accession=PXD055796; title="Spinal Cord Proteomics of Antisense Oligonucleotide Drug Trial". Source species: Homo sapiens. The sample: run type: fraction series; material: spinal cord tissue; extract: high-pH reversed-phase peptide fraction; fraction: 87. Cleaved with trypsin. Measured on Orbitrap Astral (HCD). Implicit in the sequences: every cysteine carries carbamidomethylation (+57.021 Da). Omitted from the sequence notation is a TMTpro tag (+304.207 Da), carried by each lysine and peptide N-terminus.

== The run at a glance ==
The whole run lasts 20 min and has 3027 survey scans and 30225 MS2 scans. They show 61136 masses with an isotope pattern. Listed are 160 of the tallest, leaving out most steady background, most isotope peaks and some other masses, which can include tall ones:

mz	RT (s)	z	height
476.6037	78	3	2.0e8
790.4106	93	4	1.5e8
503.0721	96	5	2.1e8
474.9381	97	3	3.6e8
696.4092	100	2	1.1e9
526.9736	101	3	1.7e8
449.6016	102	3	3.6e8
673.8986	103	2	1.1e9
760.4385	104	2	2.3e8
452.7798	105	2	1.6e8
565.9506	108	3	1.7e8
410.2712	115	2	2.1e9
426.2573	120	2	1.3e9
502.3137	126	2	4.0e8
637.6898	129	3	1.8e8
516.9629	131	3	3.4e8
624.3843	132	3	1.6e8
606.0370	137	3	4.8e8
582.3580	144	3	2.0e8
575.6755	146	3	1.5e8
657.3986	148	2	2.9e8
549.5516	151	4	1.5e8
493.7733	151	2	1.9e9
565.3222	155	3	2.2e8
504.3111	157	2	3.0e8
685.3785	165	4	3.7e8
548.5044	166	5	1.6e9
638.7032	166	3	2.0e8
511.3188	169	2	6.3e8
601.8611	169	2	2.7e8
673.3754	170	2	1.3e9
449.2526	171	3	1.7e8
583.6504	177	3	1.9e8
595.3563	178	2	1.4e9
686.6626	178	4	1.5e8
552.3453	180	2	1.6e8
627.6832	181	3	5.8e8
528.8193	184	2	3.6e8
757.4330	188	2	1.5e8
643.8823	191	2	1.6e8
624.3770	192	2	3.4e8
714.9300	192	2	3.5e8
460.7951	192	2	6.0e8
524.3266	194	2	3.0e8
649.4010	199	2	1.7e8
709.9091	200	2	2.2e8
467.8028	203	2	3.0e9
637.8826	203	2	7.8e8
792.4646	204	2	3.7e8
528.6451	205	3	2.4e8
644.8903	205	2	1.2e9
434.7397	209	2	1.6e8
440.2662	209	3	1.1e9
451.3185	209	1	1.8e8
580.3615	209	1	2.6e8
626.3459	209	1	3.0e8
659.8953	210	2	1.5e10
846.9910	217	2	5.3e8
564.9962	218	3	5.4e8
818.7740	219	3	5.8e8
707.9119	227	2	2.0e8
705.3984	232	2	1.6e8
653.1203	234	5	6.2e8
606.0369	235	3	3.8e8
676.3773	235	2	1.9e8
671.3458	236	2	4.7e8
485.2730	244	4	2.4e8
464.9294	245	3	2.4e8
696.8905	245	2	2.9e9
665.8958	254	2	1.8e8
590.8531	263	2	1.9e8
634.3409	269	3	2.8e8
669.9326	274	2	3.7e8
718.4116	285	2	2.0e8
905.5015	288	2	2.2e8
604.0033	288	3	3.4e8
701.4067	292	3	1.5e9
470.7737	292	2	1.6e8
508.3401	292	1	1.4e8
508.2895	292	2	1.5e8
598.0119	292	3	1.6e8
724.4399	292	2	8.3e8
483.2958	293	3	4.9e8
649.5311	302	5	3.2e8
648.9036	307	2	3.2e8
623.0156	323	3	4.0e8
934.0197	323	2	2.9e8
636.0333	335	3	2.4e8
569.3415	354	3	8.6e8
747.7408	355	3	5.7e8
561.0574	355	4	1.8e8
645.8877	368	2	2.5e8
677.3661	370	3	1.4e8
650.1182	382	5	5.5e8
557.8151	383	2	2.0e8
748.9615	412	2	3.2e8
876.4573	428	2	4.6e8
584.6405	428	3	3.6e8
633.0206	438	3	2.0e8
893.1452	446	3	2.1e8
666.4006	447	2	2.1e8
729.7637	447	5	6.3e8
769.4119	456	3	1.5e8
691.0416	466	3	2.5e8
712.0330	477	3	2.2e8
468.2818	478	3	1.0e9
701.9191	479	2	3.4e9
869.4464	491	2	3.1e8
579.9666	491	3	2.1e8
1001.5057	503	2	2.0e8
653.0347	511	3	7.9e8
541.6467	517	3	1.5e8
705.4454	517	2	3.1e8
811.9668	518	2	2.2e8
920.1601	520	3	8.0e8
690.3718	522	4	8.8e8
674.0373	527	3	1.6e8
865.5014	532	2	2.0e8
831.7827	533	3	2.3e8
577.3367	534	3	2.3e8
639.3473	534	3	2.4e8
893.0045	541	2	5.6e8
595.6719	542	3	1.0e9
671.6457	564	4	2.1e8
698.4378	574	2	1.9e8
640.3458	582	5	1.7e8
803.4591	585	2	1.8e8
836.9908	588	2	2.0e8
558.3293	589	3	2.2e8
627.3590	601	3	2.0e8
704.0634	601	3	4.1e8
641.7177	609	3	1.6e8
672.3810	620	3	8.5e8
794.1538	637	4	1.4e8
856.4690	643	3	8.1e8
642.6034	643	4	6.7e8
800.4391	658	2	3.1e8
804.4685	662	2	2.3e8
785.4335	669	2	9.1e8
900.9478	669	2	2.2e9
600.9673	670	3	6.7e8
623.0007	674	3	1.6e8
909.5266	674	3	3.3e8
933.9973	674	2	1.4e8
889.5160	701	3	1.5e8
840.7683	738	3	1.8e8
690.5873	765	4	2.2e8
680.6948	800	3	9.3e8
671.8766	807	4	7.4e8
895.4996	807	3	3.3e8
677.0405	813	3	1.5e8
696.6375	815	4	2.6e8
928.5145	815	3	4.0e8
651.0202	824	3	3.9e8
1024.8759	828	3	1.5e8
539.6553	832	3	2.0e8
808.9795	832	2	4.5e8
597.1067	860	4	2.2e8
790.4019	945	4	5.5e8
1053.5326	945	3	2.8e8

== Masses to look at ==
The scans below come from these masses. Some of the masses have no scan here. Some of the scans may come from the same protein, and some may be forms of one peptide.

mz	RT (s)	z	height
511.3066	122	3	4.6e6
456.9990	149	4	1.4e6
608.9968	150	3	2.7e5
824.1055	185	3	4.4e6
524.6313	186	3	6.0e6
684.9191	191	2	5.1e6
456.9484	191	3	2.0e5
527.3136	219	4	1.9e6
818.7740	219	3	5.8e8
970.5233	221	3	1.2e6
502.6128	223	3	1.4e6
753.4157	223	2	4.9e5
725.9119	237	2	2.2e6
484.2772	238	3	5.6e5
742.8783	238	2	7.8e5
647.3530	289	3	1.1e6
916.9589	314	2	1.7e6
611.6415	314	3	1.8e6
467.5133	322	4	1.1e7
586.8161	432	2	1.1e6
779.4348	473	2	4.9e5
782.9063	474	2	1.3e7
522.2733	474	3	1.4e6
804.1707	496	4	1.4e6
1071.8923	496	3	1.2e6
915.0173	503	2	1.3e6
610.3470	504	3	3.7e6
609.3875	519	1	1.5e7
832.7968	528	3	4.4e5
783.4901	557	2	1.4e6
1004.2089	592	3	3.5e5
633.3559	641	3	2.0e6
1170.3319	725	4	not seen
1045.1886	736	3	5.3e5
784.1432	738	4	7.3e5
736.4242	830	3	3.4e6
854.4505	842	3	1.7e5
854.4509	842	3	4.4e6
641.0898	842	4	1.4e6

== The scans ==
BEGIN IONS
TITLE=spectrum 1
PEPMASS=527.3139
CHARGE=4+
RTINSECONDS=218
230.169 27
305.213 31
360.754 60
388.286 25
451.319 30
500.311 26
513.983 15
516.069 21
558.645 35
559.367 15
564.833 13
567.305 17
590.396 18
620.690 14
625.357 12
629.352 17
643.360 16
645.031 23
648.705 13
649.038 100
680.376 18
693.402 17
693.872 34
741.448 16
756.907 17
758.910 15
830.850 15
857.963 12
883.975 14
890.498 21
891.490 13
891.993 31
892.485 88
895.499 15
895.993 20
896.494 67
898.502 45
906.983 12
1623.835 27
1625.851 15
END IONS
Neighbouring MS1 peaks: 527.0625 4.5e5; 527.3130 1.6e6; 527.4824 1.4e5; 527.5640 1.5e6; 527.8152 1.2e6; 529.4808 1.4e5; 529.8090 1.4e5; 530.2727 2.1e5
Candidate sequences:
1) FDKEEEIRK 0.99
From: Stalled ribosome sensor GCN1 (GCN1, Q92616)
Fragment assignments:
* 451.319 = y1+
* 360.754 = y3++
* 513.983 = y7+++
* 567.305 = b2+
* 500.311 = b3++
* 564.833 = b4++
* 629.352 = b5++
* 693.872 = b6++
* 590.396 = y2-NH3+
* 305.213 = whole tag

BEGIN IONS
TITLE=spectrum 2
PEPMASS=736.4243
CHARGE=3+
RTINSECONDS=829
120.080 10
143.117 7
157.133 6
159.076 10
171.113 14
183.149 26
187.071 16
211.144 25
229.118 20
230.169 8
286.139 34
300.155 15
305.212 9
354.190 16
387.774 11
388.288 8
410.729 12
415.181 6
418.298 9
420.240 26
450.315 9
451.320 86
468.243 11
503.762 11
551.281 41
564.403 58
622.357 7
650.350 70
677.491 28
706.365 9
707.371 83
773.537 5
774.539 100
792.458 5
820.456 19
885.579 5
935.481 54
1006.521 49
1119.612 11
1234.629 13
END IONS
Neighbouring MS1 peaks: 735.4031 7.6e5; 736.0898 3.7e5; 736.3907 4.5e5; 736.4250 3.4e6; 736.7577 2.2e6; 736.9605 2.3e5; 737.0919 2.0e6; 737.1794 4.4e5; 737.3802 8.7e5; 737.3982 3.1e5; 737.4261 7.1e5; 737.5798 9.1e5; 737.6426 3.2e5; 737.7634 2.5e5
Candidate sequences:
1) DMVGLDALDAQPLLK 0.99
From: Angiotensin-converting enzyme (ACE, P12821)
Fragment assignments:
* 451.320 = y1+
* 564.403 = y2+
* 677.491 = y3+
* 774.539 = y4+
* 387.774 = y4++
* 420.240 = b1+
* 551.281 = b2+
* 650.350 = b3+
* 707.371 = b4+
* 820.456 = b5+
* 935.481 = b6+
* 1006.521 = b7+
* 1119.612 = b8+
* 1234.629 = b9+
* 885.579 = y5-NH3+
* 622.357 = a3+
* 792.458 = a5+
* 143.117 = int(GL-CO)
* 159.076 = int(DA-CO)
* 171.113 = int(GL)
* 183.149 = int(PL-CO)
* 187.071 = int(DA)
* 211.144 = int(PL)
* 229.118 = int(LD)
* 286.139 = int(GLD)
* 300.155 = int(LDA)
* 415.181 = int(DALD)
* 305.212 = whole tag

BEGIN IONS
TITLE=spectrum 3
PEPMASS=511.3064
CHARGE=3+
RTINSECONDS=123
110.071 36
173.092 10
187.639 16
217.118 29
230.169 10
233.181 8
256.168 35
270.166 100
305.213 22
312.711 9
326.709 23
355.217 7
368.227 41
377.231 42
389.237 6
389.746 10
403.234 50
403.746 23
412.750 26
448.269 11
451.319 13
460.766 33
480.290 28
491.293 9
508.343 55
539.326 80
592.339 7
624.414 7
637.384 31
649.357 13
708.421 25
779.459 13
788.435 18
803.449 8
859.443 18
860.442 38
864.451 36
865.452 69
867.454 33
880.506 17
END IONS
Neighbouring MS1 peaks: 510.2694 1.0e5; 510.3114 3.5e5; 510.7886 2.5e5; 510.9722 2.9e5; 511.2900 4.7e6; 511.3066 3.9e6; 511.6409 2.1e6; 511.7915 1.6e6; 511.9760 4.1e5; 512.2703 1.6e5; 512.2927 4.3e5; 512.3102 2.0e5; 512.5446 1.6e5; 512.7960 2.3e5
Candidate sequences:
1) PHITAAEGK 0.99
From: MICOS complex subunit MIC60 (IMMT, Q16891)
Fragment assignments:
* 451.319 = y1+
* 508.343 = y2+
* 637.384 = y3+
* 708.421 = y4+
* 779.459 = y5+
* 880.506 = y6+
* 539.326 = b2+
* 270.166 = b2++
* 326.709 = b3++
* 377.231 = b4++
* 412.750 = b5++
* 448.269 = b6++
* 368.227 = b4-H2O++
* 403.746 = b5-H2O++
* 624.414 = a3+
* 173.092 = int(TA)
* 110.071 = imm H
* 305.213 = whole tag

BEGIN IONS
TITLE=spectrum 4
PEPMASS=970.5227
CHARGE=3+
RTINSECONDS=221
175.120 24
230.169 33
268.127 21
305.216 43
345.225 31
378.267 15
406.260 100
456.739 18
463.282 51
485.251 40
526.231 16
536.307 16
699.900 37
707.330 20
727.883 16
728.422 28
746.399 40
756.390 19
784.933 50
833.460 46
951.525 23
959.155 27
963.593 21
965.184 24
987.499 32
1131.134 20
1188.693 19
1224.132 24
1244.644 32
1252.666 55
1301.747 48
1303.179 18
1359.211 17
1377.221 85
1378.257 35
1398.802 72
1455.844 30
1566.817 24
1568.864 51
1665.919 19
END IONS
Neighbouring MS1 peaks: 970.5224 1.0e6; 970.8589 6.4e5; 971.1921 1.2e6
Candidate sequences:
1) TGP(+15.99)P(+15.99)GPSGISGPP(+15.99)GPP(+15.99)GPAGKEGLR 0.70
2) something unlisted 0.30
From: Collagen alpha-2(I) chain (COL1A2, P08123), if the peptide is right
Fragment assignments:
* 175.120 = y1+
* 345.225 = y3+
* 963.593 = y6+
* 1188.693 = y9+
* 1301.747 = y10+
* 1398.802 = y11+
* 699.900 = y11++
* 1455.844 = y12+
* 728.422 = y12++
* 1568.864 = y13+
* 784.933 = y13++
* 1665.919 = y14+
* 833.460 = y14++
* 1224.132 = y23++
* 1252.666 = y24++
* 406.260 = b1+
* 463.282 = b2+
* 746.399 = b5+
* 987.499 = b8+
* 1244.644 = b11+
* 1303.179 = b23-NH3++
* 1359.211 = b24-H2O++
* 378.267 = a1+
* 268.127 = int(P(+15.99)GP)
* 305.216 = whole tag

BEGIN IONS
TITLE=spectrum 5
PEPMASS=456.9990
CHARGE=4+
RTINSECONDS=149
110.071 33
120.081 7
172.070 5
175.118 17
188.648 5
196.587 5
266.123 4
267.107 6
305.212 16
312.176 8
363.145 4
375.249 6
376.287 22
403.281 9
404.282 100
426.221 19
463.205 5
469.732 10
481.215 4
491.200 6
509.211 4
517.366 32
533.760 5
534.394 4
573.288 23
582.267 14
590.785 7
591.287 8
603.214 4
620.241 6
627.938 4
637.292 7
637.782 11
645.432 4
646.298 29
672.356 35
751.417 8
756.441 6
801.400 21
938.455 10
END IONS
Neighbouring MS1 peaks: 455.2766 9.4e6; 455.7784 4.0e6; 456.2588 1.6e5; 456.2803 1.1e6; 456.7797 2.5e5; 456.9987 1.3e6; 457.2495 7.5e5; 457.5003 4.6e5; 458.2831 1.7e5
Candidate sequences:
1) VLQNGAHEVFNHR 0.99
From: Quinone oxidoreductase (CRYZ, Q08257)
Fragment assignments:
* 175.118 = y1+
* 312.176 = y2+
* 426.221 = y3+
* 573.288 = y4+
* 672.356 = y5+
* 801.400 = y6+
* 938.455 = y7+
* 469.732 = y7++
* 533.760 = y9++
* 590.785 = y10++
* 404.282 = b1+
* 517.366 = b2+
* 645.432 = b3+
* 582.267 = y10-NH3++
* 646.298 = y11-NH3++
* 376.287 = a1+
* 172.070 = int(NG)
* 266.123 = int(GAH)
* 267.107 = int(HE)
* 110.071 = imm H
* 120.081 = imm F
* 305.212 = whole tag
* 591.287 = y10++ 13C

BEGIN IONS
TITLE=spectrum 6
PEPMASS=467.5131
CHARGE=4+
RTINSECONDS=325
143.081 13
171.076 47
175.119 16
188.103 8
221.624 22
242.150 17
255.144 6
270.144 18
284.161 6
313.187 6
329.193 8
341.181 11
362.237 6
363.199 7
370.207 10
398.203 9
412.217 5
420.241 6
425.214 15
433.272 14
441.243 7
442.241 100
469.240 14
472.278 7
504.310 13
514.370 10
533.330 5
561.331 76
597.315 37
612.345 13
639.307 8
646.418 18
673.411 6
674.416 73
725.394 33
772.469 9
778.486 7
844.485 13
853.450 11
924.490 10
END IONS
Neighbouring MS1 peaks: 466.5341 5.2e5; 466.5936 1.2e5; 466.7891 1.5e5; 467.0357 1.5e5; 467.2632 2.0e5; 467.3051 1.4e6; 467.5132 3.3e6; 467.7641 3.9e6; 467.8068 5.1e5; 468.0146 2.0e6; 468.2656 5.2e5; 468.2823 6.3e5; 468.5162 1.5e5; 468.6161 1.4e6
Candidate sequences:
1) GAAGLP(+15.99)GVAGAP(+15.99)GLP(+15.99)GPR 0.75
2) something unlisted 0.25
From: Collagen alpha-2(I) chain (COL1A2, P08123), if the peptide is right
Fragment assignments:
* 175.119 = y1+
* 329.193 = y3+
* 442.241 = y4+
* 221.624 = y4++
* 612.345 = y6+
* 725.394 = y7+
* 363.199 = y7++
* 853.450 = y9+
* 924.490 = y10+
* 597.315 = y13++
* 362.237 = b1+
* 433.272 = b2+
* 504.310 = b3+
* 561.331 = b4+
* 674.416 = b5+
* 844.485 = b7+
* 255.144 = y2-NH3+
* 425.214 = y4-NH3+
* 646.418 = a5+
* 143.081 = int(AA)
* 171.076 = int(P(+15.99)G)
* 242.150 = int(AGL)
* 270.144 = int(P(+15.99)GV)
* 284.161 = int(GLP(+15.99))
* 313.187 = int(AAGL)
* 341.181 = int(GLP(+15.99)G)
* 398.203 = int(P(+15.99)GVAG)
* 469.240 = int(P(+15.99)GVAGA)

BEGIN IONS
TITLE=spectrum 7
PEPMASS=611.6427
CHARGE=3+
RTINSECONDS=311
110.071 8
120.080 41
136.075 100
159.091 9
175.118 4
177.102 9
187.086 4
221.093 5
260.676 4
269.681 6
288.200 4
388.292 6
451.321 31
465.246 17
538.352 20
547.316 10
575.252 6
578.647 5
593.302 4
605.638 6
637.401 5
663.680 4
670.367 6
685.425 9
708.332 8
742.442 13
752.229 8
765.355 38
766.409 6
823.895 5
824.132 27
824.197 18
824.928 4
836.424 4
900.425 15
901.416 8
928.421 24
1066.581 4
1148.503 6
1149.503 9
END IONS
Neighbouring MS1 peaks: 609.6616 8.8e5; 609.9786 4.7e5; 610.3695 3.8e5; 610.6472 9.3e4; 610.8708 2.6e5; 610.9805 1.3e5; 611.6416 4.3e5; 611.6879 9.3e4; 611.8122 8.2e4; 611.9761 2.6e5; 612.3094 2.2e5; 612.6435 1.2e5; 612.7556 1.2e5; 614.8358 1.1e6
Candidate sequences:
1) CQDGYYGFSK 0.99
From: Multiple epidermal growth factor-like domains protein 9 (MEGF9, Q9H1U4)
Fragment assignments:
* 451.321 = y1+
* 538.352 = y2+
* 269.681 = y2++
* 685.425 = y3+
* 742.442 = y4+
* 465.246 = b1+
* 593.302 = b2+
* 708.332 = b3+
* 765.355 = b4+
* 928.421 = b5+
* 1148.503 = b7+
* 260.676 = y2-H2O++
* 900.425 = a5+
* 605.638 = precursor-H2O+++
* 221.093 = int(GY)
* 120.080 = imm F
* 136.075 = imm Y

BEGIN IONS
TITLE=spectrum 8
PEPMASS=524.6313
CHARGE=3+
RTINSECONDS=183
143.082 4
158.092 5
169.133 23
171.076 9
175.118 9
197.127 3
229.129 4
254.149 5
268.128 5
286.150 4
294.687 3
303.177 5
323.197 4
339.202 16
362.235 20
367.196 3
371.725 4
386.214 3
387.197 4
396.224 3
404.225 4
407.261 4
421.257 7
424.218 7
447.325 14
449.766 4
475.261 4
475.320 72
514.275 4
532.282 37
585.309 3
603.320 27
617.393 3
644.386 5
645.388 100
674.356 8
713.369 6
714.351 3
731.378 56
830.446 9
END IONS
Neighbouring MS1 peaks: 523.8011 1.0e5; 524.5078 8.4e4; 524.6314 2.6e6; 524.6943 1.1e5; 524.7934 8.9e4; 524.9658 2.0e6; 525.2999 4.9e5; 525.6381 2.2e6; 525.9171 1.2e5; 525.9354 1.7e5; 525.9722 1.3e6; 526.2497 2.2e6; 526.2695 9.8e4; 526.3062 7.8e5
Candidate sequences:
1) GIP(+15.99)GPVGAAGATGAR 0.75
2) something unlisted 0.25
From: Collagen alpha-2(I) chain (COL1A2, P08123), if the peptide is right
Fragment assignments:
* 175.118 = y1+
* 303.177 = y3+
* 404.225 = y4+
* 475.261 = y5+
* 532.282 = y6+
* 603.320 = y7+
* 674.356 = y8+
* 731.378 = y9+
* 830.446 = y10+
* 362.235 = b1+
* 475.320 = b2+
* 645.388 = b4+
* 158.092 = y1-NH3+
* 229.129 = y2-NH3+
* 286.150 = y3-NH3+
* 386.214 = y4-H2O+
* 387.197 = y4-NH3+
* 514.275 = y6-H2O+
* 585.309 = y7-H2O+
* 713.369 = y9-H2O+
* 714.351 = y9-NH3+
* 447.325 = a2+
* 617.393 = a4+
* 143.082 = int(AA)
* 169.133 = int(PV-CO)
* 171.076 = int(P(+15.99)G)
* 197.127 = int(PV)
* 254.149 = int(GPV)
* 268.128 = int(P(+15.99)GP)
* 367.196 = int(P(+15.99)GPV)
* 396.224 = int(PVGAA)
* 424.218 = int(P(+15.99)GPVG)

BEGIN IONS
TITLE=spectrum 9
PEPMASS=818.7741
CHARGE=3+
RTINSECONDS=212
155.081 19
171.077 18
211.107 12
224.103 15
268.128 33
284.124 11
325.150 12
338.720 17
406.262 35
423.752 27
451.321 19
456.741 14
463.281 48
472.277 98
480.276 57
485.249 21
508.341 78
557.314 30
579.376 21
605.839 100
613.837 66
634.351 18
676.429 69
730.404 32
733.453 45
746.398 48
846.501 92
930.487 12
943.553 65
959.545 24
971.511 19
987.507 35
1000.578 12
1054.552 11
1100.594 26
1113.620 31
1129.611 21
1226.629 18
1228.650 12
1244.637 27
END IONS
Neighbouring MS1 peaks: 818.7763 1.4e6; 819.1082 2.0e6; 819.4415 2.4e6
Candidate sequences:
1) TGP(+15.99)P(+15.99)GPSGISGPP(+15.99)GPP(+15.99)GPAGK 0.55
2) TGPP(+15.99)GP(+15.99)SGISGPP(+15.99)GPP(+15.99)GPAGK 0.20
3) something unlisted 0.25
From: Collagen alpha-2(I) chain (COL1A2, P08123), if the peptide is right
Fragment assignments (first sequence):
* 451.321 = y1+
* 508.341 = y2+
* 579.376 = y3+
* 676.429 = y4+
* 338.720 = y4++
* 733.453 = y5+
* 846.501 = y6+
* 423.752 = y6++
* 943.553 = y7+
* 472.277 = y7++
* 1000.578 = y8+
* 1113.620 = y9+
* 557.314 = y9++
* 605.839 = y10++
* 634.351 = y11++
* 406.262 = b1+
* 463.281 = b2+
* 746.398 = b5+
* 930.487 = b7+
* 987.507 = b8+
* 1100.594 = b9+
* 1244.637 = b11+
* 1226.629 = b11-H2O+
* 155.081 = int(GP)
* 171.077 = int(GP(+15.99))
* 211.107 = int(PP(+15.99))
* 268.128 = int(P(+15.99)GP)
* 284.124 = int(GP(+15.99)P(+15.99))
* 325.150 = int(GPP(+15.99)G)

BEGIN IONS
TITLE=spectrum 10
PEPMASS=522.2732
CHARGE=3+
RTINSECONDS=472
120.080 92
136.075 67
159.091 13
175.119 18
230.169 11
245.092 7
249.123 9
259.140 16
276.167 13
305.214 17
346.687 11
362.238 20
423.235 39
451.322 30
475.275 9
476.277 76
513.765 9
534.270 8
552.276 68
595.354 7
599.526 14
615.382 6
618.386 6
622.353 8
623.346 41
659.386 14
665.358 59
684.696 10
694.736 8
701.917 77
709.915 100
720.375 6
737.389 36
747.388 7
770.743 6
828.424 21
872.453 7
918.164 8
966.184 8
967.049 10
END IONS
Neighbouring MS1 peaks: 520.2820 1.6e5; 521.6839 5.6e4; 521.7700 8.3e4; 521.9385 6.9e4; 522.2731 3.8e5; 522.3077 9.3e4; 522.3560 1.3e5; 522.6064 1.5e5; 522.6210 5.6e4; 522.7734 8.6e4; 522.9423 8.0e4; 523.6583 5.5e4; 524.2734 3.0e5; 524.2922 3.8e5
Candidate sequences:
1) GNFNYIEFTR 0.99
From: Myosin regulatory light chain 12A (MYL12A, P19105) (or a close relative)
Fragment assignments:
* 175.119 = y1+
* 276.167 = y2+
* 423.235 = y3+
* 552.276 = y4+
* 665.358 = y5+
* 828.424 = y6+
* 362.238 = b1+
* 476.277 = b2+
* 623.346 = b3+
* 737.389 = b4+
* 259.140 = y2-NH3+
* 534.270 = y4-H2O+
* 595.354 = a3+
* 249.123 = int(FT)
* 120.080 = imm F
* 136.075 = imm Y
* 305.214 = whole tag

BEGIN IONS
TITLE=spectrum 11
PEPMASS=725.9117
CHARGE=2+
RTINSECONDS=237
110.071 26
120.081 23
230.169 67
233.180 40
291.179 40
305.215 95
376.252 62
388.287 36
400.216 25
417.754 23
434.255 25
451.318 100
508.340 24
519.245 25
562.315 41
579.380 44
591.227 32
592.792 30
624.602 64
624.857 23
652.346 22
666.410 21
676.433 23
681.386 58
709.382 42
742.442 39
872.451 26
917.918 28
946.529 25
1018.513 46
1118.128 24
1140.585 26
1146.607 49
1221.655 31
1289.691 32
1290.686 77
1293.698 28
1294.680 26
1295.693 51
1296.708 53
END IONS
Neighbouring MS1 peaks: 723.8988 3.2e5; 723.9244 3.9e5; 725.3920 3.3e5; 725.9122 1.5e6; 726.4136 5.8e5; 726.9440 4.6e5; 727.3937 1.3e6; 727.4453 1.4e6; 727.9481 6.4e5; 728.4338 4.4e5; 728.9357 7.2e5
Candidate sequences:
1) AEGFYQK 0.99
From: Microtubule-associated protein 1A (MAP1A, P78559)
Fragment assignments:
* 451.318 = y1+
* 579.380 = y2+
* 742.442 = y3+
* 946.529 = y5+
* 376.252 = b1+
* 562.315 = b3+
* 709.382 = b4+
* 872.451 = b5+
* 681.386 = a4+
* 120.081 = imm F
* 305.215 = whole tag

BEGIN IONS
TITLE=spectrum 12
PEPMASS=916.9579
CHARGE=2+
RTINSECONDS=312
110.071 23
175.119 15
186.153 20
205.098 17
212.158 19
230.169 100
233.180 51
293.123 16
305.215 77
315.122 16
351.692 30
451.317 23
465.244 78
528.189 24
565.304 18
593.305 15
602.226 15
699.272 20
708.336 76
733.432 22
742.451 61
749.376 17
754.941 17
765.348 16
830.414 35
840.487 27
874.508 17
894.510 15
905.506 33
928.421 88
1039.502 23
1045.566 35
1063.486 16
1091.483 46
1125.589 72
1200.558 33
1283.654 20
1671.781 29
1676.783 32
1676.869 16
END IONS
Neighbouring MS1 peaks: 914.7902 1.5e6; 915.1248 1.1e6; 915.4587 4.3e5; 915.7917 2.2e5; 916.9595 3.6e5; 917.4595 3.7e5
The same neutral mass as scan 7, at another charge and at about the same time. Shared peaks include scan 7's b1+, b2+, b3+, b4+, b5+, y1+ and y4+.
Candidate sequences:
1) CQDGYYGFSK 0.99
From: Multiple epidermal growth factor-like domains protein 9 (MEGF9, Q9H1U4)
Fragment assignments:
* 451.317 = y1+
* 742.451 = y4+
* 905.506 = y5+
* 1125.589 = y7+
* 465.244 = b1+
* 593.305 = b2+
* 708.336 = b3+
* 765.348 = b4+
* 928.421 = b5+
* 1091.483 = b6+
* 565.304 = a2+
* 1063.486 = a6+
* 305.215 = whole tag

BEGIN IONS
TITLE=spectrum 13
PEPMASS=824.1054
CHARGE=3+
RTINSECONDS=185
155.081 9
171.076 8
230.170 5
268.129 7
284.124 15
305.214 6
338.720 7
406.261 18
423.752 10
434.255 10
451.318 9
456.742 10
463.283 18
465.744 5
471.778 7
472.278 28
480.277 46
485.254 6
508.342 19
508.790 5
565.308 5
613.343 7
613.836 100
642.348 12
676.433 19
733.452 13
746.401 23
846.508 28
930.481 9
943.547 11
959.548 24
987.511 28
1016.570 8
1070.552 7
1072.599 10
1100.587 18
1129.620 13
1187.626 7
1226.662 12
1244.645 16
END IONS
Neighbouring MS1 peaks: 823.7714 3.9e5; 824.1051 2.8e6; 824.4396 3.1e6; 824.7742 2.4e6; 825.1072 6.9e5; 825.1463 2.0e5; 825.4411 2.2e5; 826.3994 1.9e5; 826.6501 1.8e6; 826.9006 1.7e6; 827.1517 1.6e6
Candidate sequences:
1) TGP(+15.99)P(+15.99)GPSGISGPP(+15.99)GP(+15.99)P(+15.99)GPAGK 0.70
2) something unlisted 0.30
From: Collagen alpha-2(I) chain (COL1A2, P08123), if the peptide is right
Fragment assignments:
* 451.318 = y1+
* 508.342 = y2+
* 676.433 = y4+
* 338.720 = y4++
* 733.452 = y5+
* 846.508 = y6+
* 423.752 = y6++
* 959.548 = y7+
* 480.277 = y7++
* 1016.570 = y8+
* 508.790 = y8++
* 1129.620 = y9+
* 565.308 = y9++
* 1226.662 = y10+
* 613.836 = y10++
* 642.348 = y11++
* 406.261 = b1+
* 463.283 = b2+
* 746.401 = b5+
* 930.481 = b7+
* 987.511 = b8+
* 1100.587 = b9+
* 1187.626 = b10+
* 1244.645 = b11+
* 1072.599 = a9+
* 155.081 = int(GP)
* 171.076 = int(GP(+15.99))
* 268.129 = int(P(+15.99)GP)
* 284.124 = int(GP(+15.99)P(+15.99))
* 305.214 = whole tag

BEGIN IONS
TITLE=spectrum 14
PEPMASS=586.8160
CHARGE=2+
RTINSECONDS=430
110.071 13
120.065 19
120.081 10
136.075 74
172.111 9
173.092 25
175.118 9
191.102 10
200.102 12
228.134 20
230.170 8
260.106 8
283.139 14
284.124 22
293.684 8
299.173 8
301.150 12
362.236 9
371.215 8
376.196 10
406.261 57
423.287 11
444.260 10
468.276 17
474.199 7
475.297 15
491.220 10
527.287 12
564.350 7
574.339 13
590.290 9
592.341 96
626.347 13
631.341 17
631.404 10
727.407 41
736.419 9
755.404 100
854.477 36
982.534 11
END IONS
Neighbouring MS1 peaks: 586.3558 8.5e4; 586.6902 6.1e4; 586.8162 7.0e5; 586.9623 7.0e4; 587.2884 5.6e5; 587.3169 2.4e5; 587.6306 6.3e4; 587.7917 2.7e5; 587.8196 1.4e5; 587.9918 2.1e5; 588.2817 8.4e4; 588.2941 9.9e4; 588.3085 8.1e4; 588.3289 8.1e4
Candidate sequences:
1) TWYVQAT 0.99
From: ADP-ribosylation factor 4 (ARF4, P18085) (or a close relative)
Fragment assignments:
* 120.065 = y1+
* 191.102 = y2+
* 406.261 = b1+
* 592.341 = b2+
* 755.404 = b3+
* 854.477 = b4+
* 982.534 = b5+
* 173.092 = y2-H2O+
* 301.150 = y3-H2O+
* 564.350 = a2+
* 727.407 = a3+
* 200.102 = int(QA)
* 228.134 = int(VQ)
* 299.173 = int(VQA)
* 136.075 = imm Y

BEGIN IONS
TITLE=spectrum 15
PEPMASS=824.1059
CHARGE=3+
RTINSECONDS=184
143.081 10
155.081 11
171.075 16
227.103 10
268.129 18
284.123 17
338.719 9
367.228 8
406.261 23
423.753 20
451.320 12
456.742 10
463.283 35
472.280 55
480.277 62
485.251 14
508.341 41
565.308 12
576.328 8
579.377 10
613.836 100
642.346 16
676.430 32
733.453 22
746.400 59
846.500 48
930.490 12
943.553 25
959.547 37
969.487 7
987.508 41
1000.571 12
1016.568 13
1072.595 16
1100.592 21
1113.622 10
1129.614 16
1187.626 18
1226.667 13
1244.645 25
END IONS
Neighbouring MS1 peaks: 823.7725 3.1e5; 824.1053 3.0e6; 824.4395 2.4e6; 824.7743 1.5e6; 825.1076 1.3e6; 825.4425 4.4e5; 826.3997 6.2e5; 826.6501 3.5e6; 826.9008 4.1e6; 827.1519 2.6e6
Candidate sequences:
1) TGP(+15.99)P(+15.99)GPSGISGPP(+15.99)GP(+15.99)P(+15.99)GPAGK 0.70
2) TGP(+15.99)P(+15.99)GPSGISGP(+15.99)P(+15.99)GPP(+15.99)GPAGK 0.05
3) something unlisted 0.25
From: Collagen alpha-2(I) chain (COL1A2, P08123), if the peptide is right
Fragment assignments (first sequence):
* 451.320 = y1+
* 508.341 = y2+
* 579.377 = y3+
* 676.430 = y4+
* 338.719 = y4++
* 733.453 = y5+
* 367.228 = y5++
* 846.500 = y6+
* 423.753 = y6++
* 959.547 = y7+
* 480.277 = y7++
* 1016.568 = y8+
* 1129.614 = y9+
* 565.308 = y9++
* 1226.667 = y10+
* 613.836 = y10++
* 642.346 = y11++
* 406.261 = b1+
* 463.283 = b2+
* 576.328 = b3+
* 746.400 = b5+
* 930.490 = b7+
* 987.508 = b8+
* 1100.592 = b9+
* 1187.626 = b10+
* 1244.645 = b11+
* 969.487 = b8-H2O+
* 1072.595 = a9+
* 143.081 = int(GP(+15.99)-CO)
* 155.081 = int(GP)
* 171.075 = int(GP(+15.99))
* 227.103 = int(P(+15.99)P(+15.99))
* 268.129 = int(P(+15.99)GP)
* 284.123 = int(GP(+15.99)P(+15.99))

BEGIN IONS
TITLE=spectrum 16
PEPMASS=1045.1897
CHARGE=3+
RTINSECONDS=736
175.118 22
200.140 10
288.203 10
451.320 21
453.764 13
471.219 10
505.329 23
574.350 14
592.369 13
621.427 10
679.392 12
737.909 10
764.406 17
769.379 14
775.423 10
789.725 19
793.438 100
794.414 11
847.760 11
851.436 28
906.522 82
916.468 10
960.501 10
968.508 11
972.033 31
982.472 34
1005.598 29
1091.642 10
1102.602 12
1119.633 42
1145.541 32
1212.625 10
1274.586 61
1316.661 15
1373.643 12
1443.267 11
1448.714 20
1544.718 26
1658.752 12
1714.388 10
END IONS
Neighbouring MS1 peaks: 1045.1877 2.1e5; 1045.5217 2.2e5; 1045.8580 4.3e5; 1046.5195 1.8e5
Candidate sequences:
1) SLSSNLVNIDQNGNVEYMSSFQNIR 0.99
From: Serine/threonine-protein phosphatase with EF-hands 1 (PPEF1, O14829)
Fragment assignments:
* 175.118 = y1+
* 288.203 = y2+
* 764.406 = y6+
* 851.436 = y7+
* 982.472 = y8+
* 1145.541 = y9+
* 1274.586 = y10+
* 1373.643 = y11+
* 1544.718 = y13+
* 1658.752 = y14+
* 505.329 = b2+
* 592.369 = b3+
* 679.392 = b4+
* 793.438 = b5+
* 906.522 = b6+
* 1005.598 = b7+
* 1119.633 = b8+
* 574.350 = b3-H2O+
* 775.423 = b5-H2O+
* 1102.602 = b8-NH3+
* 1091.642 = a8+
* 471.219 = int(NIDQ)

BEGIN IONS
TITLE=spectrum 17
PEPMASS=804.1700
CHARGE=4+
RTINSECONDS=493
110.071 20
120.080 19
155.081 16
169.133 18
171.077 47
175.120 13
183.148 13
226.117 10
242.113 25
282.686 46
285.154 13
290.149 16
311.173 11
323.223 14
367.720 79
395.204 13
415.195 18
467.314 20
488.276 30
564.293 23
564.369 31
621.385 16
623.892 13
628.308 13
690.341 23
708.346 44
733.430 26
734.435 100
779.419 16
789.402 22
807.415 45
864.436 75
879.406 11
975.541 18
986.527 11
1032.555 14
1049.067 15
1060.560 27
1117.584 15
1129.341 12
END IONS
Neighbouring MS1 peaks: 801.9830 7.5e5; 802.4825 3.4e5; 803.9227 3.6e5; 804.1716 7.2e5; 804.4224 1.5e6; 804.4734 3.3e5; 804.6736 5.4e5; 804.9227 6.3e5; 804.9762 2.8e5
Candidate sequences:
1) GSDGSVGPVGPAGPIGSAGPP(+15.99)GFP(+15.99)GAP(+15.99)GP(+15.99)K 0.30
2) something unlisted 0.70
From: Collagen alpha-2(I) chain (COL1A2, P08123), if the peptide is right
Fragment assignments:
* 564.369 = y2+
* 282.686 = y2++
* 621.385 = y3+
* 734.435 = y4+
* 367.720 = y4++
* 975.541 = y7+
* 488.276 = y7++
* 564.293 = b3+
* 708.346 = b5+
* 807.415 = b6+
* 864.436 = b7+
* 1060.560 = b9+
* 1117.584 = b10+
* 690.341 = b5-H2O+
* 789.402 = b6-H2O+
* 779.419 = a6+
* 1032.555 = a9+
* 155.081 = int(GP)
* 171.077 = int(P(+15.99)G)
* 226.117 = int(GPA)
* 242.113 = int(P(+15.99)GA)
* 311.173 = int(GPVG)
* 415.195 = int(PP(+15.99)GF)
* 120.080 = imm F

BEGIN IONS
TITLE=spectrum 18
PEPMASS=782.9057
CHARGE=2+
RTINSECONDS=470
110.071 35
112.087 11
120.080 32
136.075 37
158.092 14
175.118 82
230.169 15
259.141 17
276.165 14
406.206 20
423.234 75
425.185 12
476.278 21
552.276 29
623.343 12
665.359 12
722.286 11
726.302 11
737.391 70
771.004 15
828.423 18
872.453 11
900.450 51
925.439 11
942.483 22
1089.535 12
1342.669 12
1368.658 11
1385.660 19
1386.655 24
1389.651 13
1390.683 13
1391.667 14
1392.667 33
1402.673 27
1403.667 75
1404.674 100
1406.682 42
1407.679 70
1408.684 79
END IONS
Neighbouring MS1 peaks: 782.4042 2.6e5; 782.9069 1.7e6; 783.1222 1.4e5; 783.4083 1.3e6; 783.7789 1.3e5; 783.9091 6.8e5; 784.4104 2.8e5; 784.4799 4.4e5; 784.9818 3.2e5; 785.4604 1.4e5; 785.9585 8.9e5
The same neutral mass as scan 10, at another charge and at about the same time. Recurring here: that scan's b3+, b4+, y1+, y2+, y3+, y4+, y5+ and y6+.
Candidate sequences:
1) GNFNYIEFTR 0.99
From: Myosin regulatory light chain 12A (MYL12A, P19105) (or a close relative)
Fragment assignments:
* 175.118 = y1+
* 276.165 = y2+
* 423.234 = y3+
* 552.276 = y4+
* 665.359 = y5+
* 828.423 = y6+
* 1089.535 = y8+
* 476.278 = b2+
* 623.343 = b3+
* 737.391 = b4+
* 900.450 = b5+
* 1390.683 = b9+
* 158.092 = y1-NH3+
* 259.141 = y2-NH3+
* 406.206 = y3-NH3+
* 925.439 = y7-NH3+
* 872.453 = a5+
* 112.087 = imm R-NH3
* 120.080 = imm F
* 136.075 = imm Y

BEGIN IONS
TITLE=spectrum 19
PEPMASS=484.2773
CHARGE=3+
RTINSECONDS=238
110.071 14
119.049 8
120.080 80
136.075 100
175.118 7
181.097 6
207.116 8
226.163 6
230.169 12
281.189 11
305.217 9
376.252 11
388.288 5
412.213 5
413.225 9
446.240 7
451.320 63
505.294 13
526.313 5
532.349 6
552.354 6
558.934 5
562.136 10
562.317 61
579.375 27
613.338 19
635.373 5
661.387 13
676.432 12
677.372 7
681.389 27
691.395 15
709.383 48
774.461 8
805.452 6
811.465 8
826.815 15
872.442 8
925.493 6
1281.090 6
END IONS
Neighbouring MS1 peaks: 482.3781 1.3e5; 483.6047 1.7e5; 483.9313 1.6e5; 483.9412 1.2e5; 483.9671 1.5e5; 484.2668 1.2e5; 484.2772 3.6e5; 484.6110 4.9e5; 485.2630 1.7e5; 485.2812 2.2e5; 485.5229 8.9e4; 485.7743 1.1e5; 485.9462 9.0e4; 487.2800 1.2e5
Same neutral mass as scan 11, in a different charge state and at about the same time. Recurring here: that scan's b1+, b3+, b4+, b5+, y1+ and y2+.
Candidate sequences:
1) AEGFYQK 0.99
From: Microtubule-associated protein 1A (MAP1A, P78559)
Fragment assignments:
* 451.320 = y1+
* 226.163 = y1++
* 579.375 = y2+
* 376.252 = b1+
* 505.294 = b2+
* 562.317 = b3+
* 709.383 = b4+
* 872.442 = b5+
* 681.389 = a4+
* 120.080 = imm F
* 136.075 = imm Y
* 305.217 = whole tag

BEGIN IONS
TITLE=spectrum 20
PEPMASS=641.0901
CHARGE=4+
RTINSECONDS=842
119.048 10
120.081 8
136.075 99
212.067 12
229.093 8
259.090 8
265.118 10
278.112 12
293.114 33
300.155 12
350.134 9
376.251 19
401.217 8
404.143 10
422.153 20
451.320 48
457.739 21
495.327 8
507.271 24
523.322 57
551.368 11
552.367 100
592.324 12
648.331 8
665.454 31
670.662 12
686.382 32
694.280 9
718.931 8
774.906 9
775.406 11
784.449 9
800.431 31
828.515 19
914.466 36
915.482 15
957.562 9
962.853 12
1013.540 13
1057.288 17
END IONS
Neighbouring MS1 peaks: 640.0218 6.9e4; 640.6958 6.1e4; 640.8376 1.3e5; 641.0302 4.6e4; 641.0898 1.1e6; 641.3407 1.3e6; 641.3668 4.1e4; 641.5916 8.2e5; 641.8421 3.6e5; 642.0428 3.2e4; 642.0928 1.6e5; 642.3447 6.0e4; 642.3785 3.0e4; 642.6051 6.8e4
Candidate sequences:
1) AFYNNVLGEYEEYITK 0.99
From: Ornithine aminotransferase, mitochondrial (OAT, P04181)
Fragment assignments:
* 451.320 = y1+
* 552.367 = y2+
* 665.454 = y3+
* 828.515 = y4+
* 957.562 = y5+
* 774.906 = y10++
* 376.251 = b1+
* 523.322 = b2+
* 686.382 = b3+
* 800.431 = b4+
* 914.466 = b5+
* 1013.540 = b6+
* 495.327 = a2+
* 229.093 = int(NN)
* 259.090 = int(EE)
* 265.118 = int(EY-CO)
* 278.112 = int(YN)
* 293.114 = int(EY)
* 300.155 = int(LGE)
* 350.134 = int(GEY)
* 404.143 = int(EYE-H2O)
* 422.153 = int(EYE)
* 120.081 = imm F
* 136.075 = imm Y
* 775.406 = y10++ 13C

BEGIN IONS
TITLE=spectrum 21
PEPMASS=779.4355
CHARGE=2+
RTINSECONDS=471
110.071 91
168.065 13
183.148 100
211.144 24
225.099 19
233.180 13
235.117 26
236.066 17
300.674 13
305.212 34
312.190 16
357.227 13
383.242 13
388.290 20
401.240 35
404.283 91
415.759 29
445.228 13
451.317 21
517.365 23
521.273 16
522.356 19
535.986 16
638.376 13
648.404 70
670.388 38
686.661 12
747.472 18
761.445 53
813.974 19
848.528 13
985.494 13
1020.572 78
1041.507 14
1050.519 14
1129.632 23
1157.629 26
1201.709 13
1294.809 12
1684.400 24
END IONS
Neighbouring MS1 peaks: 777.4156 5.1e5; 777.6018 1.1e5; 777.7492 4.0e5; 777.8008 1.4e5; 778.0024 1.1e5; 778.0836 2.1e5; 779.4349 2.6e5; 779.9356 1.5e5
Candidate sequences:
1) VIMVTGDHPITA 0.99
From: Sodium/potassium-transporting ATPase subunit alpha-2 (ATP1A2, P50993) (or a close relative)
Fragment assignments:
* 401.240 = y4+
* 1041.507 = y10+
* 404.283 = b1+
* 517.365 = b2+
* 648.404 = b3+
* 747.472 = b4+
* 848.528 = b5+
* 1020.572 = b7+
* 1157.629 = b8+
* 1129.632 = a8+
* 183.148 = int(PI-CO)
* 211.144 = int(PI)
* 235.117 = int(HP)
* 312.190 = int(PIT)
* 110.071 = imm H
* 305.212 = whole tag

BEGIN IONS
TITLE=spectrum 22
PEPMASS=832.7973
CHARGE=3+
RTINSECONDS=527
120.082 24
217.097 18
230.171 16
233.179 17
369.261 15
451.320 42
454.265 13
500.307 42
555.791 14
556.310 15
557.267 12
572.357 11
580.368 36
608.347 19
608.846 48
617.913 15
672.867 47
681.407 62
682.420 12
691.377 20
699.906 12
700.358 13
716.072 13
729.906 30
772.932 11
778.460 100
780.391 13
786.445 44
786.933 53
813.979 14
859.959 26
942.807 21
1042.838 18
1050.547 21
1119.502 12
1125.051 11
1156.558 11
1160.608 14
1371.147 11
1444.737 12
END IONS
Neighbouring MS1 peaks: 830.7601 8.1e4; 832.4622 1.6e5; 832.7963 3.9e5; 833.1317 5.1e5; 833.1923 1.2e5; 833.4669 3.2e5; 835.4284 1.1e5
Candidate sequences:
1) KFDTDELNFPTEK 0.99
From: Sodium/potassium-transporting ATPase subunit alpha-2 (ATP1A2, P50993)
Fragment assignments:
* 451.320 = y1+
* 580.368 = y2+
* 681.407 = y3+
* 778.460 = y4+
* 369.261 = b1++
* 500.307 = b3++
* 608.347 = b5++
* 672.867 = b6++
* 859.959 = b9++
* 454.265 = y5-H2O++
* 120.082 = imm F

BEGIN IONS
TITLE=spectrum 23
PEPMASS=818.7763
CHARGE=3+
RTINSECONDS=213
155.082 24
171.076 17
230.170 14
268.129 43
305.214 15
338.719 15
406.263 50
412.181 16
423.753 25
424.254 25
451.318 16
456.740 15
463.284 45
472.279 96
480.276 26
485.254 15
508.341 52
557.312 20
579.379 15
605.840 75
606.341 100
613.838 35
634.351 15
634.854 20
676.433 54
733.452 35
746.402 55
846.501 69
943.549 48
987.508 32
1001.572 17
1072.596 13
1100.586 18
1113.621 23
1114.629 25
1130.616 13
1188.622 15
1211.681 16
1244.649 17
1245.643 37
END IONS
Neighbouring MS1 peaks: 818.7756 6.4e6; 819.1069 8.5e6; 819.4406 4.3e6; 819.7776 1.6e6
Candidate sequences:
1) TGP(+15.99)P(+15.99)GPSGISGPP(+15.99)GPP(+15.99)GPAGK 0.75
2) something unlisted 0.25
From: Collagen alpha-2(I) chain (COL1A2, P08123), if the peptide is right
Fragment assignments:
* 451.318 = y1+
* 508.341 = y2+
* 579.379 = y3+
* 676.433 = y4+
* 338.719 = y4++
* 733.452 = y5+
* 846.501 = y6+
* 423.753 = y6++
* 943.549 = y7+
* 472.279 = y7++
* 1113.621 = y9+
* 557.312 = y9++
* 605.840 = y10++
* 634.351 = y11++
* 406.263 = b1+
* 463.284 = b2+
* 746.402 = b5+
* 987.508 = b8+
* 1100.586 = b9+
* 1244.649 = b11+
* 1072.596 = a9+
* 155.082 = int(GP)
* 171.076 = int(GP(+15.99))
* 268.129 = int(P(+15.99)GP)
* 412.181 = int(P(+15.99)GPSG)
* 305.214 = whole tag
* 424.254 = y6++ 13C
* 606.341 = y10++ 13C
* 634.854 = y11++ 13C
* 1114.629 = y9+ 13C

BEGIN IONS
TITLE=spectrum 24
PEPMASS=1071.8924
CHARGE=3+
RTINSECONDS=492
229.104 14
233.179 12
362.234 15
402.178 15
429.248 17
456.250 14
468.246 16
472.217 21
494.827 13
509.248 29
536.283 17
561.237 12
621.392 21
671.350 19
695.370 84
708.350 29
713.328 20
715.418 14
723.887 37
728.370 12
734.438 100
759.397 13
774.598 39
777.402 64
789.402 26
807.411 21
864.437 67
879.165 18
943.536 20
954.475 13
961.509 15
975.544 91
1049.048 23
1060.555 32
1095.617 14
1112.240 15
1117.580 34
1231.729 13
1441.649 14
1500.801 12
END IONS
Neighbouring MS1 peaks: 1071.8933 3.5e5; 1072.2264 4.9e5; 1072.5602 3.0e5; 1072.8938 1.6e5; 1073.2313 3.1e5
Candidate sequences:
1) GSDGSVGPVGPAGPIGSAGPP(+15.99)GFP(+15.99)GAP(+15.99)GP(+15.99)K 0.30
2) something unlisted 0.70
From: Collagen alpha-2(I) chain (COL1A2, P08123), if the peptide is right
Fragment assignments:
* 621.392 = y3+
* 734.438 = y4+
* 975.544 = y7+
* 695.370 = y11++
* 723.887 = y12++
* 759.397 = y13++
* 1049.048 = y20++
* 362.234 = b1+
* 708.350 = b5+
* 807.411 = b6+
* 864.437 = b7+
* 961.509 = b8+
* 1060.555 = b9+
* 1117.580 = b10+
* 789.402 = b6-H2O+

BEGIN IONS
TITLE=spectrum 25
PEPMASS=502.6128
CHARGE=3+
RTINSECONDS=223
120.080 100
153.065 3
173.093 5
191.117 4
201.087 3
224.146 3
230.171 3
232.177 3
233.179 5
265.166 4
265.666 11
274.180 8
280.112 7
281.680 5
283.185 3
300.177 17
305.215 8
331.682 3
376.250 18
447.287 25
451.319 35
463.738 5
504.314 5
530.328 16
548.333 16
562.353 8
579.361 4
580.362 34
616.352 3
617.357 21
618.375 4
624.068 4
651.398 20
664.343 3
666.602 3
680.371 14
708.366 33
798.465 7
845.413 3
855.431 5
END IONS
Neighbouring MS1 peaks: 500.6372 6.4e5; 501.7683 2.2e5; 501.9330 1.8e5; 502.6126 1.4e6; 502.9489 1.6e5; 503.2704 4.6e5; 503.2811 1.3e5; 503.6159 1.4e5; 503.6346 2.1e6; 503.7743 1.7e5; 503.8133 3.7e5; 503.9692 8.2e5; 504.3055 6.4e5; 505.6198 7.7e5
Candidate sequences:
1) AATCFAEK 0.99
From: Starch-binding domain-containing protein 1 (STBD1, O95210)
Fragment assignments:
* 451.319 = y1+
* 580.362 = y2+
* 651.398 = y3+
* 798.465 = y4+
* 376.250 = b1+
* 447.287 = b2+
* 548.333 = b3+
* 708.366 = b4+
* 855.431 = b5+
* 562.353 = y2-H2O+
* 281.680 = y2-H2O++
* 530.328 = b3-H2O+
* 680.371 = a4+
* 173.093 = int(AT)
* 201.087 = int(AE)
* 120.080 = imm F
* 305.215 = whole tag

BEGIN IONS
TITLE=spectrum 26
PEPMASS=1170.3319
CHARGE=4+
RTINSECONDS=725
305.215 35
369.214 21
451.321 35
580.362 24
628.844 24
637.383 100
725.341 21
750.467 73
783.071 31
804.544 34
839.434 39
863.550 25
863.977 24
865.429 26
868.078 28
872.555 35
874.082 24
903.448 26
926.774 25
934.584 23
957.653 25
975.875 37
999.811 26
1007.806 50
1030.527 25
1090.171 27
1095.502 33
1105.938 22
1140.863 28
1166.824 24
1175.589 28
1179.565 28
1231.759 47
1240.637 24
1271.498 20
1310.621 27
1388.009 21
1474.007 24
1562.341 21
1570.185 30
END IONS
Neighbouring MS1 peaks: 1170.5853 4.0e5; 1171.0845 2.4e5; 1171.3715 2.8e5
Candidate sequences:
1) LGGLVQPHDGQCHLNEANEYTASNQMDYPSLALLGEK 0.90
From: Integrin beta-5 (ITGB5, P18084)
Fragment assignments:
* 451.321 = y1+
* 580.362 = y2+
* 637.383 = y3+
* 750.467 = y4+
* 863.550 = y5+
* 934.584 = y6+
* 1231.759 = y9+
* 872.555 = b6+
* 1030.527 = b16++
* 1095.502 = b27+++
* 1310.621 = b21-H2O++
* 369.214 = int(PSLA)
* 305.215 = whole tag

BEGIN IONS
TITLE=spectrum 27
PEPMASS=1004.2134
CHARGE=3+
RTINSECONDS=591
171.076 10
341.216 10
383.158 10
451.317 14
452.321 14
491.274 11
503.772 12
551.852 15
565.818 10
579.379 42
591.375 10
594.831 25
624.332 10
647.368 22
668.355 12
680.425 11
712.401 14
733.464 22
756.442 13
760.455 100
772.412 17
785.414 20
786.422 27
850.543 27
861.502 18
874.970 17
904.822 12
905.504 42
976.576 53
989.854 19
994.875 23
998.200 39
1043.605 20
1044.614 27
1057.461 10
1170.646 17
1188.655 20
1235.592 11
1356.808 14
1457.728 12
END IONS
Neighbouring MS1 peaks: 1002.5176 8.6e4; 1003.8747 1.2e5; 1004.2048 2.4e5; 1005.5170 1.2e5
Candidate sequences:
1) GEVGLP(+15.99)GLSGPVGPPGNP(+15.99)GANGLTGAK 0.20
2) GEVGLP(+15.99)GLSGPVGPP(+15.99)GNPGANGLTGAK 0.15
3) something unlisted 0.65
From: Collagen alpha-2(I) chain (COL1A2, P08123), if the peptide is right
Fragment assignments (first sequence):
* 451.317 = y1+
* 579.379 = y3+
* 680.425 = y4+
* 850.543 = y6+
* 491.274 = b2+
* 647.368 = b4+
* 760.455 = b5+
* 1043.605 = b8+
* 1188.655 = y10-NH3+
* 594.831 = y10-NH3++

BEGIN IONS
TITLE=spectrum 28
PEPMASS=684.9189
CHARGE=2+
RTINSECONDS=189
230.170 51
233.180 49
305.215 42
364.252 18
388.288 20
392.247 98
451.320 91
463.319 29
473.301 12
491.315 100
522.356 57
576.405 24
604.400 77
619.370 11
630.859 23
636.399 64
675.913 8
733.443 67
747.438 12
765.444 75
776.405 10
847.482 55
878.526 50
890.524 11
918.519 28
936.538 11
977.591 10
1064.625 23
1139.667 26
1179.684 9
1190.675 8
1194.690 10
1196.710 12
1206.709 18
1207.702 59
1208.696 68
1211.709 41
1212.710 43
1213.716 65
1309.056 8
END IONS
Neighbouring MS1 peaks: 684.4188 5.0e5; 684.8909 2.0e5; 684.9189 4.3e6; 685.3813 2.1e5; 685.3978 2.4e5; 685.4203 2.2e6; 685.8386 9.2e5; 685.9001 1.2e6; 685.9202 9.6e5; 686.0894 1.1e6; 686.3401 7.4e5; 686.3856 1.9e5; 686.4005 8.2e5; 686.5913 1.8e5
Candidate sequences:
1) SVIENAK 0.85
2) SVLENAK 0.10
From: MICOS complex subunit MIC60 (IMMT, Q16891) (or a close relative)
Fragment assignments (first sequence):
* 451.320 = y1+
* 522.356 = y2+
* 636.399 = y3+
* 765.444 = y4+
* 878.526 = y5+
* 977.591 = y6+
* 392.247 = b1+
* 491.315 = b2+
* 604.400 = b3+
* 733.443 = b4+
* 847.482 = b5+
* 918.519 = b6+
* 619.370 = y3-NH3+
* 747.438 = y4-H2O+
* 473.301 = b2-H2O+
* 364.252 = a1+
* 463.319 = a2+
* 576.405 = a3+
* 890.524 = a6+
* 675.913 = precursor-H2O++
* 305.215 = whole tag

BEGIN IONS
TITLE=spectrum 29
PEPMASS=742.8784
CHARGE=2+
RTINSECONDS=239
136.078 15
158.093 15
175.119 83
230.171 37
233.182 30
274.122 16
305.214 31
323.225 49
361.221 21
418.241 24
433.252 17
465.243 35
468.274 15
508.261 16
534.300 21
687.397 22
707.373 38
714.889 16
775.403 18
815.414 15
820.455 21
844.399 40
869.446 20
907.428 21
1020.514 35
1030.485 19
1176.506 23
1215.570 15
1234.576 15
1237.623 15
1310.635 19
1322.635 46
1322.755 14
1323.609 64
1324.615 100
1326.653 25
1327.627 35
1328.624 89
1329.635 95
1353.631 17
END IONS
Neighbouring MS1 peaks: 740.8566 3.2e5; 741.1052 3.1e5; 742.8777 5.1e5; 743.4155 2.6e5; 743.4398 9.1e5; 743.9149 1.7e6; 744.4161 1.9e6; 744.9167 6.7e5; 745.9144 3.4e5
Candidate sequences:
1) CIELSCGSVR 0.99
From: Sodium/potassium-transporting ATPase subunit alpha-2 (ATP1A2, P50993)
Fragment assignments:
* 175.119 = y1+
* 361.221 = y3+
* 418.241 = y4+
* 907.428 = y8+
* 1020.514 = y9+
* 465.243 = b1+
* 707.373 = b3+
* 820.455 = b4+
* 1310.635 = b9+
* 158.093 = y1-NH3+
* 305.214 = whole tag

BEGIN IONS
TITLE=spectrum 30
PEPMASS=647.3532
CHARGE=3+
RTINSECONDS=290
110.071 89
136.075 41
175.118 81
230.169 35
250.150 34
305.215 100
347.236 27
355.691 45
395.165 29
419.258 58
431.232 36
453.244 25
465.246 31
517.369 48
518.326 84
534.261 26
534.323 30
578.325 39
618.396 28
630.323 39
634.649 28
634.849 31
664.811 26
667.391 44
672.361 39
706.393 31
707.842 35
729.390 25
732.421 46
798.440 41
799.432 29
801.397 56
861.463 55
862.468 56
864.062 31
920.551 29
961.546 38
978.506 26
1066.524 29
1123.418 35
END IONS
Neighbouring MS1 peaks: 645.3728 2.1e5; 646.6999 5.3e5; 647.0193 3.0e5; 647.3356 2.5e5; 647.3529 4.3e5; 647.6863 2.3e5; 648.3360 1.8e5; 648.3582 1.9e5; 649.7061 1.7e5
Candidate sequences:
1) IVLQN(+0.98)GAHEVFNHR via the M+1 peak 0.45
2) something unlisted 0.55
From: Quinone oxidoreductase (CRYZ, Q08257), if the peptide is right
Fragment assignments:
* 175.118 = y1+
* 672.361 = y5+
* 801.397 = y6+
* 1066.524 = y9+
* 517.369 = b2+
* 395.165 = int(GAHE)
* 110.071 = imm H
* 305.215 = whole tag

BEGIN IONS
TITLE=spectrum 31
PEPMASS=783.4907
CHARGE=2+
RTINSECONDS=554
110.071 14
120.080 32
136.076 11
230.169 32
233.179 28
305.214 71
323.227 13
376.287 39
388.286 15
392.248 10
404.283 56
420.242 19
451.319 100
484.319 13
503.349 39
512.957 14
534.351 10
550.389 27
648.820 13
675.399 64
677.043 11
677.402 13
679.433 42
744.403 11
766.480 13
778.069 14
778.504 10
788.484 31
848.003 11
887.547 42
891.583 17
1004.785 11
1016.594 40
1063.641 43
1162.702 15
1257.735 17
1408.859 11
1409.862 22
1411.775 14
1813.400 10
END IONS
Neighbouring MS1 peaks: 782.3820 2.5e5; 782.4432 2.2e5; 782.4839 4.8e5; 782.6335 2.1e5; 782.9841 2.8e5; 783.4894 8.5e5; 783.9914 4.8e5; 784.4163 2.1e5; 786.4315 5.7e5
Candidate sequences:
1) VVGDLVEVK 0.80
2) VVGDIVEVK 0.15
From: Sodium/potassium-transporting ATPase subunit alpha-2 (ATP1A2, P50993) (or a close relative)
Fragment assignments (first sequence):
* 451.319 = y1+
* 550.389 = y2+
* 679.433 = y3+
* 778.504 = y4+
* 891.583 = y5+
* 1063.641 = y7+
* 1162.702 = y8+
* 404.283 = b1+
* 503.349 = b2+
* 675.399 = b4+
* 788.484 = b5+
* 887.547 = b6+
* 1016.594 = b7+
* 376.287 = a1+
* 305.214 = whole tag

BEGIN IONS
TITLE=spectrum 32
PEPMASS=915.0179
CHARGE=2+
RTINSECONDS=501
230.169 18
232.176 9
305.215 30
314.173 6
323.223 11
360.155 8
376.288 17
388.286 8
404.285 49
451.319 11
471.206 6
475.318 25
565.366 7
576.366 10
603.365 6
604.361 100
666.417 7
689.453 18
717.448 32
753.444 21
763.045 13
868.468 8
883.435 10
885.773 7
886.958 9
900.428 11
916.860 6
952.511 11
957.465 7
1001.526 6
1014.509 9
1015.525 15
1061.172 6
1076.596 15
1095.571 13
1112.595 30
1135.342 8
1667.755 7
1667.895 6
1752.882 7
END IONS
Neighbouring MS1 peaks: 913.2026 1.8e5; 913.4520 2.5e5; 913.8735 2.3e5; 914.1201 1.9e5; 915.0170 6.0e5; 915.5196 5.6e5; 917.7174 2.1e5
Candidate sequences:
1) VAEIPFN(+0.98)STNK 0.99
From: Sodium/potassium-transporting ATPase subunit alpha-2 (ATP1A2, P50993) (or a close relative)
Fragment assignments:
* 451.319 = y1+
* 565.366 = y2+
* 666.417 = y3+
* 753.444 = y4+
* 868.468 = y5+
* 1015.525 = y6+
* 1112.595 = y7+
* 404.285 = b1+
* 475.318 = b2+
* 604.361 = b3+
* 717.448 = b4+
* 1076.596 = b7+
* 1095.571 = y7-NH3+
* 376.288 = a1+
* 576.366 = a3+
* 689.453 = a4+
* 314.173 = int(AEI)
* 360.155 = int(PFN(+0.98))
* 305.215 = whole tag

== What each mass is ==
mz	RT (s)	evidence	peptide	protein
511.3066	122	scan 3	PHITAAEGK	IMMT
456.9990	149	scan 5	VLQNGAHEVFNHR	CRYZ
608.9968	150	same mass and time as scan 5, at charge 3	VLQNGAHEVFNHR	CRYZ
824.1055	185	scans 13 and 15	TGP(+15.99)P(+15.99)GPSGISGPP(+15.99)GP(+15.99)P(+15.99)GPAGK (uncertain)	COL1A2, if the peptide is right
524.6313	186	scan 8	GIP(+15.99)GPVGAAGATGAR (uncertain)	COL1A2, if the peptide is right
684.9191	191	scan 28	SVIENAK	IMMT (or a close relative)
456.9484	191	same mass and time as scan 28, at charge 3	SVIENAK	IMMT (or a close relative)
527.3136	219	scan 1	FDKEEEIRK	GCN1
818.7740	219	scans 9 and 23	TGP(+15.99)P(+15.99)GPSGISGPP(+15.99)GPP(+15.99)GPAGK (uncertain)	COL1A2, if the peptide is right
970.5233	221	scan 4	TGP(+15.99)P(+15.99)GPSGISGPP(+15.99)GPP(+15.99)GPAGKEGLR (uncertain)	COL1A2, if the peptide is right
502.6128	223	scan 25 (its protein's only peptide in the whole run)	AATCFAEK	STBD1 (rests on one peptide)
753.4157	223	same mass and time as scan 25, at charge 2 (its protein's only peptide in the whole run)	AATCFAEK	STBD1 (rests on one peptide)
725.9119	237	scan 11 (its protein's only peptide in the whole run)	AEGFYQK	MAP1A (rests on one peptide)
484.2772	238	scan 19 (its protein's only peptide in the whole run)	AEGFYQK	MAP1A (rests on one peptide)
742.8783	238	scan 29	CIELSCGSVR	ATP1A2
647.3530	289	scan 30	IVLQN(+0.98)GAHEVFNHR via the M+1 peak (only a guess)	CRYZ, if the peptide is right
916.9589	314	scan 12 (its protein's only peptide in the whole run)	CQDGYYGFSK	MEGF9 (rests on one peptide)
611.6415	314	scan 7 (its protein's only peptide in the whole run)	CQDGYYGFSK	MEGF9 (rests on one peptide)
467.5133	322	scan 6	GAAGLP(+15.99)GVAGAP(+15.99)GLP(+15.99)GPR (uncertain)	COL1A2, if the peptide is right
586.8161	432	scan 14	TWYVQAT	ARF4 (or a close relative)
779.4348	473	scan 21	VIMVTGDHPITA	ATP1A2 (or a close relative)
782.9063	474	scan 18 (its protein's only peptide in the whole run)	GNFNYIEFTR	MYL12A (or a close relative) (rests on one peptide)
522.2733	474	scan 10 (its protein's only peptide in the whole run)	GNFNYIEFTR	MYL12A (or a close relative) (rests on one peptide)
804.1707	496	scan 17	GSDGSVGPVGPAGPIGSAGPP(+15.99)GFP(+15.99)GAP(+15.99)GP(+15.99)K (only a guess)	COL1A2, if the peptide is right
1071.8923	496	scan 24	GSDGSVGPVGPAGPIGSAGPP(+15.99)GFP(+15.99)GAP(+15.99)GP(+15.99)K (only a guess)	COL1A2, if the peptide is right
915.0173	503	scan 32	VAEIPFN(+0.98)STNK	ATP1A2 (or a close relative)
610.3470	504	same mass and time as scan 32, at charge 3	VAEIPFN(+0.98)STNK	ATP1A2 (or a close relative)
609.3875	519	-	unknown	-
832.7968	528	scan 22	KFDTDELNFPTEK	ATP1A2
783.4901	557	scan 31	VVGDLVEVK (I or L uncertain)	ATP1A2 (or a close relative)
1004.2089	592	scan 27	GEVGLP(+15.99)GLSGPVGPPGNP(+15.99)GANGLTGAK (only a guess)	COL1A2, if the peptide is right
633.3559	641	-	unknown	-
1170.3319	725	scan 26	LGGLVQPHDGQCHLNEANEYTASNQMDYPSLALLGEK	ITGB5
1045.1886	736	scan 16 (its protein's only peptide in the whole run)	SLSSNLVNIDQNGNVEYMSSFQNIR	PPEF1 (rests on one peptide)
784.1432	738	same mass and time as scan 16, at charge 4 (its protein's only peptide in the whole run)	SLSSNLVNIDQNGNVEYMSSFQNIR	PPEF1 (rests on one peptide)
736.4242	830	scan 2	DMVGLDALDAQPLLK	ACE
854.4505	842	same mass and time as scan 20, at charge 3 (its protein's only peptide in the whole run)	AFYNNVLGEYEEYITK	OAT (rests on one peptide)
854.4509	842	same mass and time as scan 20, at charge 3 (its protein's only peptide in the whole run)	AFYNNVLGEYEEYITK	OAT (rests on one peptide)
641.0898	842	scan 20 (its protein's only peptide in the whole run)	AFYNNVLGEYEEYITK	OAT (rests on one peptide)

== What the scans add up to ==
- Scans 3 and 28: 2 peptides of MICOS complex subunit MIC60 (IMMT, Q16891). These scans cover residues 307-313 and 322-330 of its 758 residues. 1 of the peptides could also come from a close relative.
- Scans 21, 22, 29, 31 and 32: 5 peptides of Sodium/potassium-transporting ATPase subunit alpha-2 (ATP1A2, P50993). These scans cover residues 184-192, 457-466, 475-485, 567-579 and 610-621 of its 1020 residues. 3 of the peptides could also come from a close relative.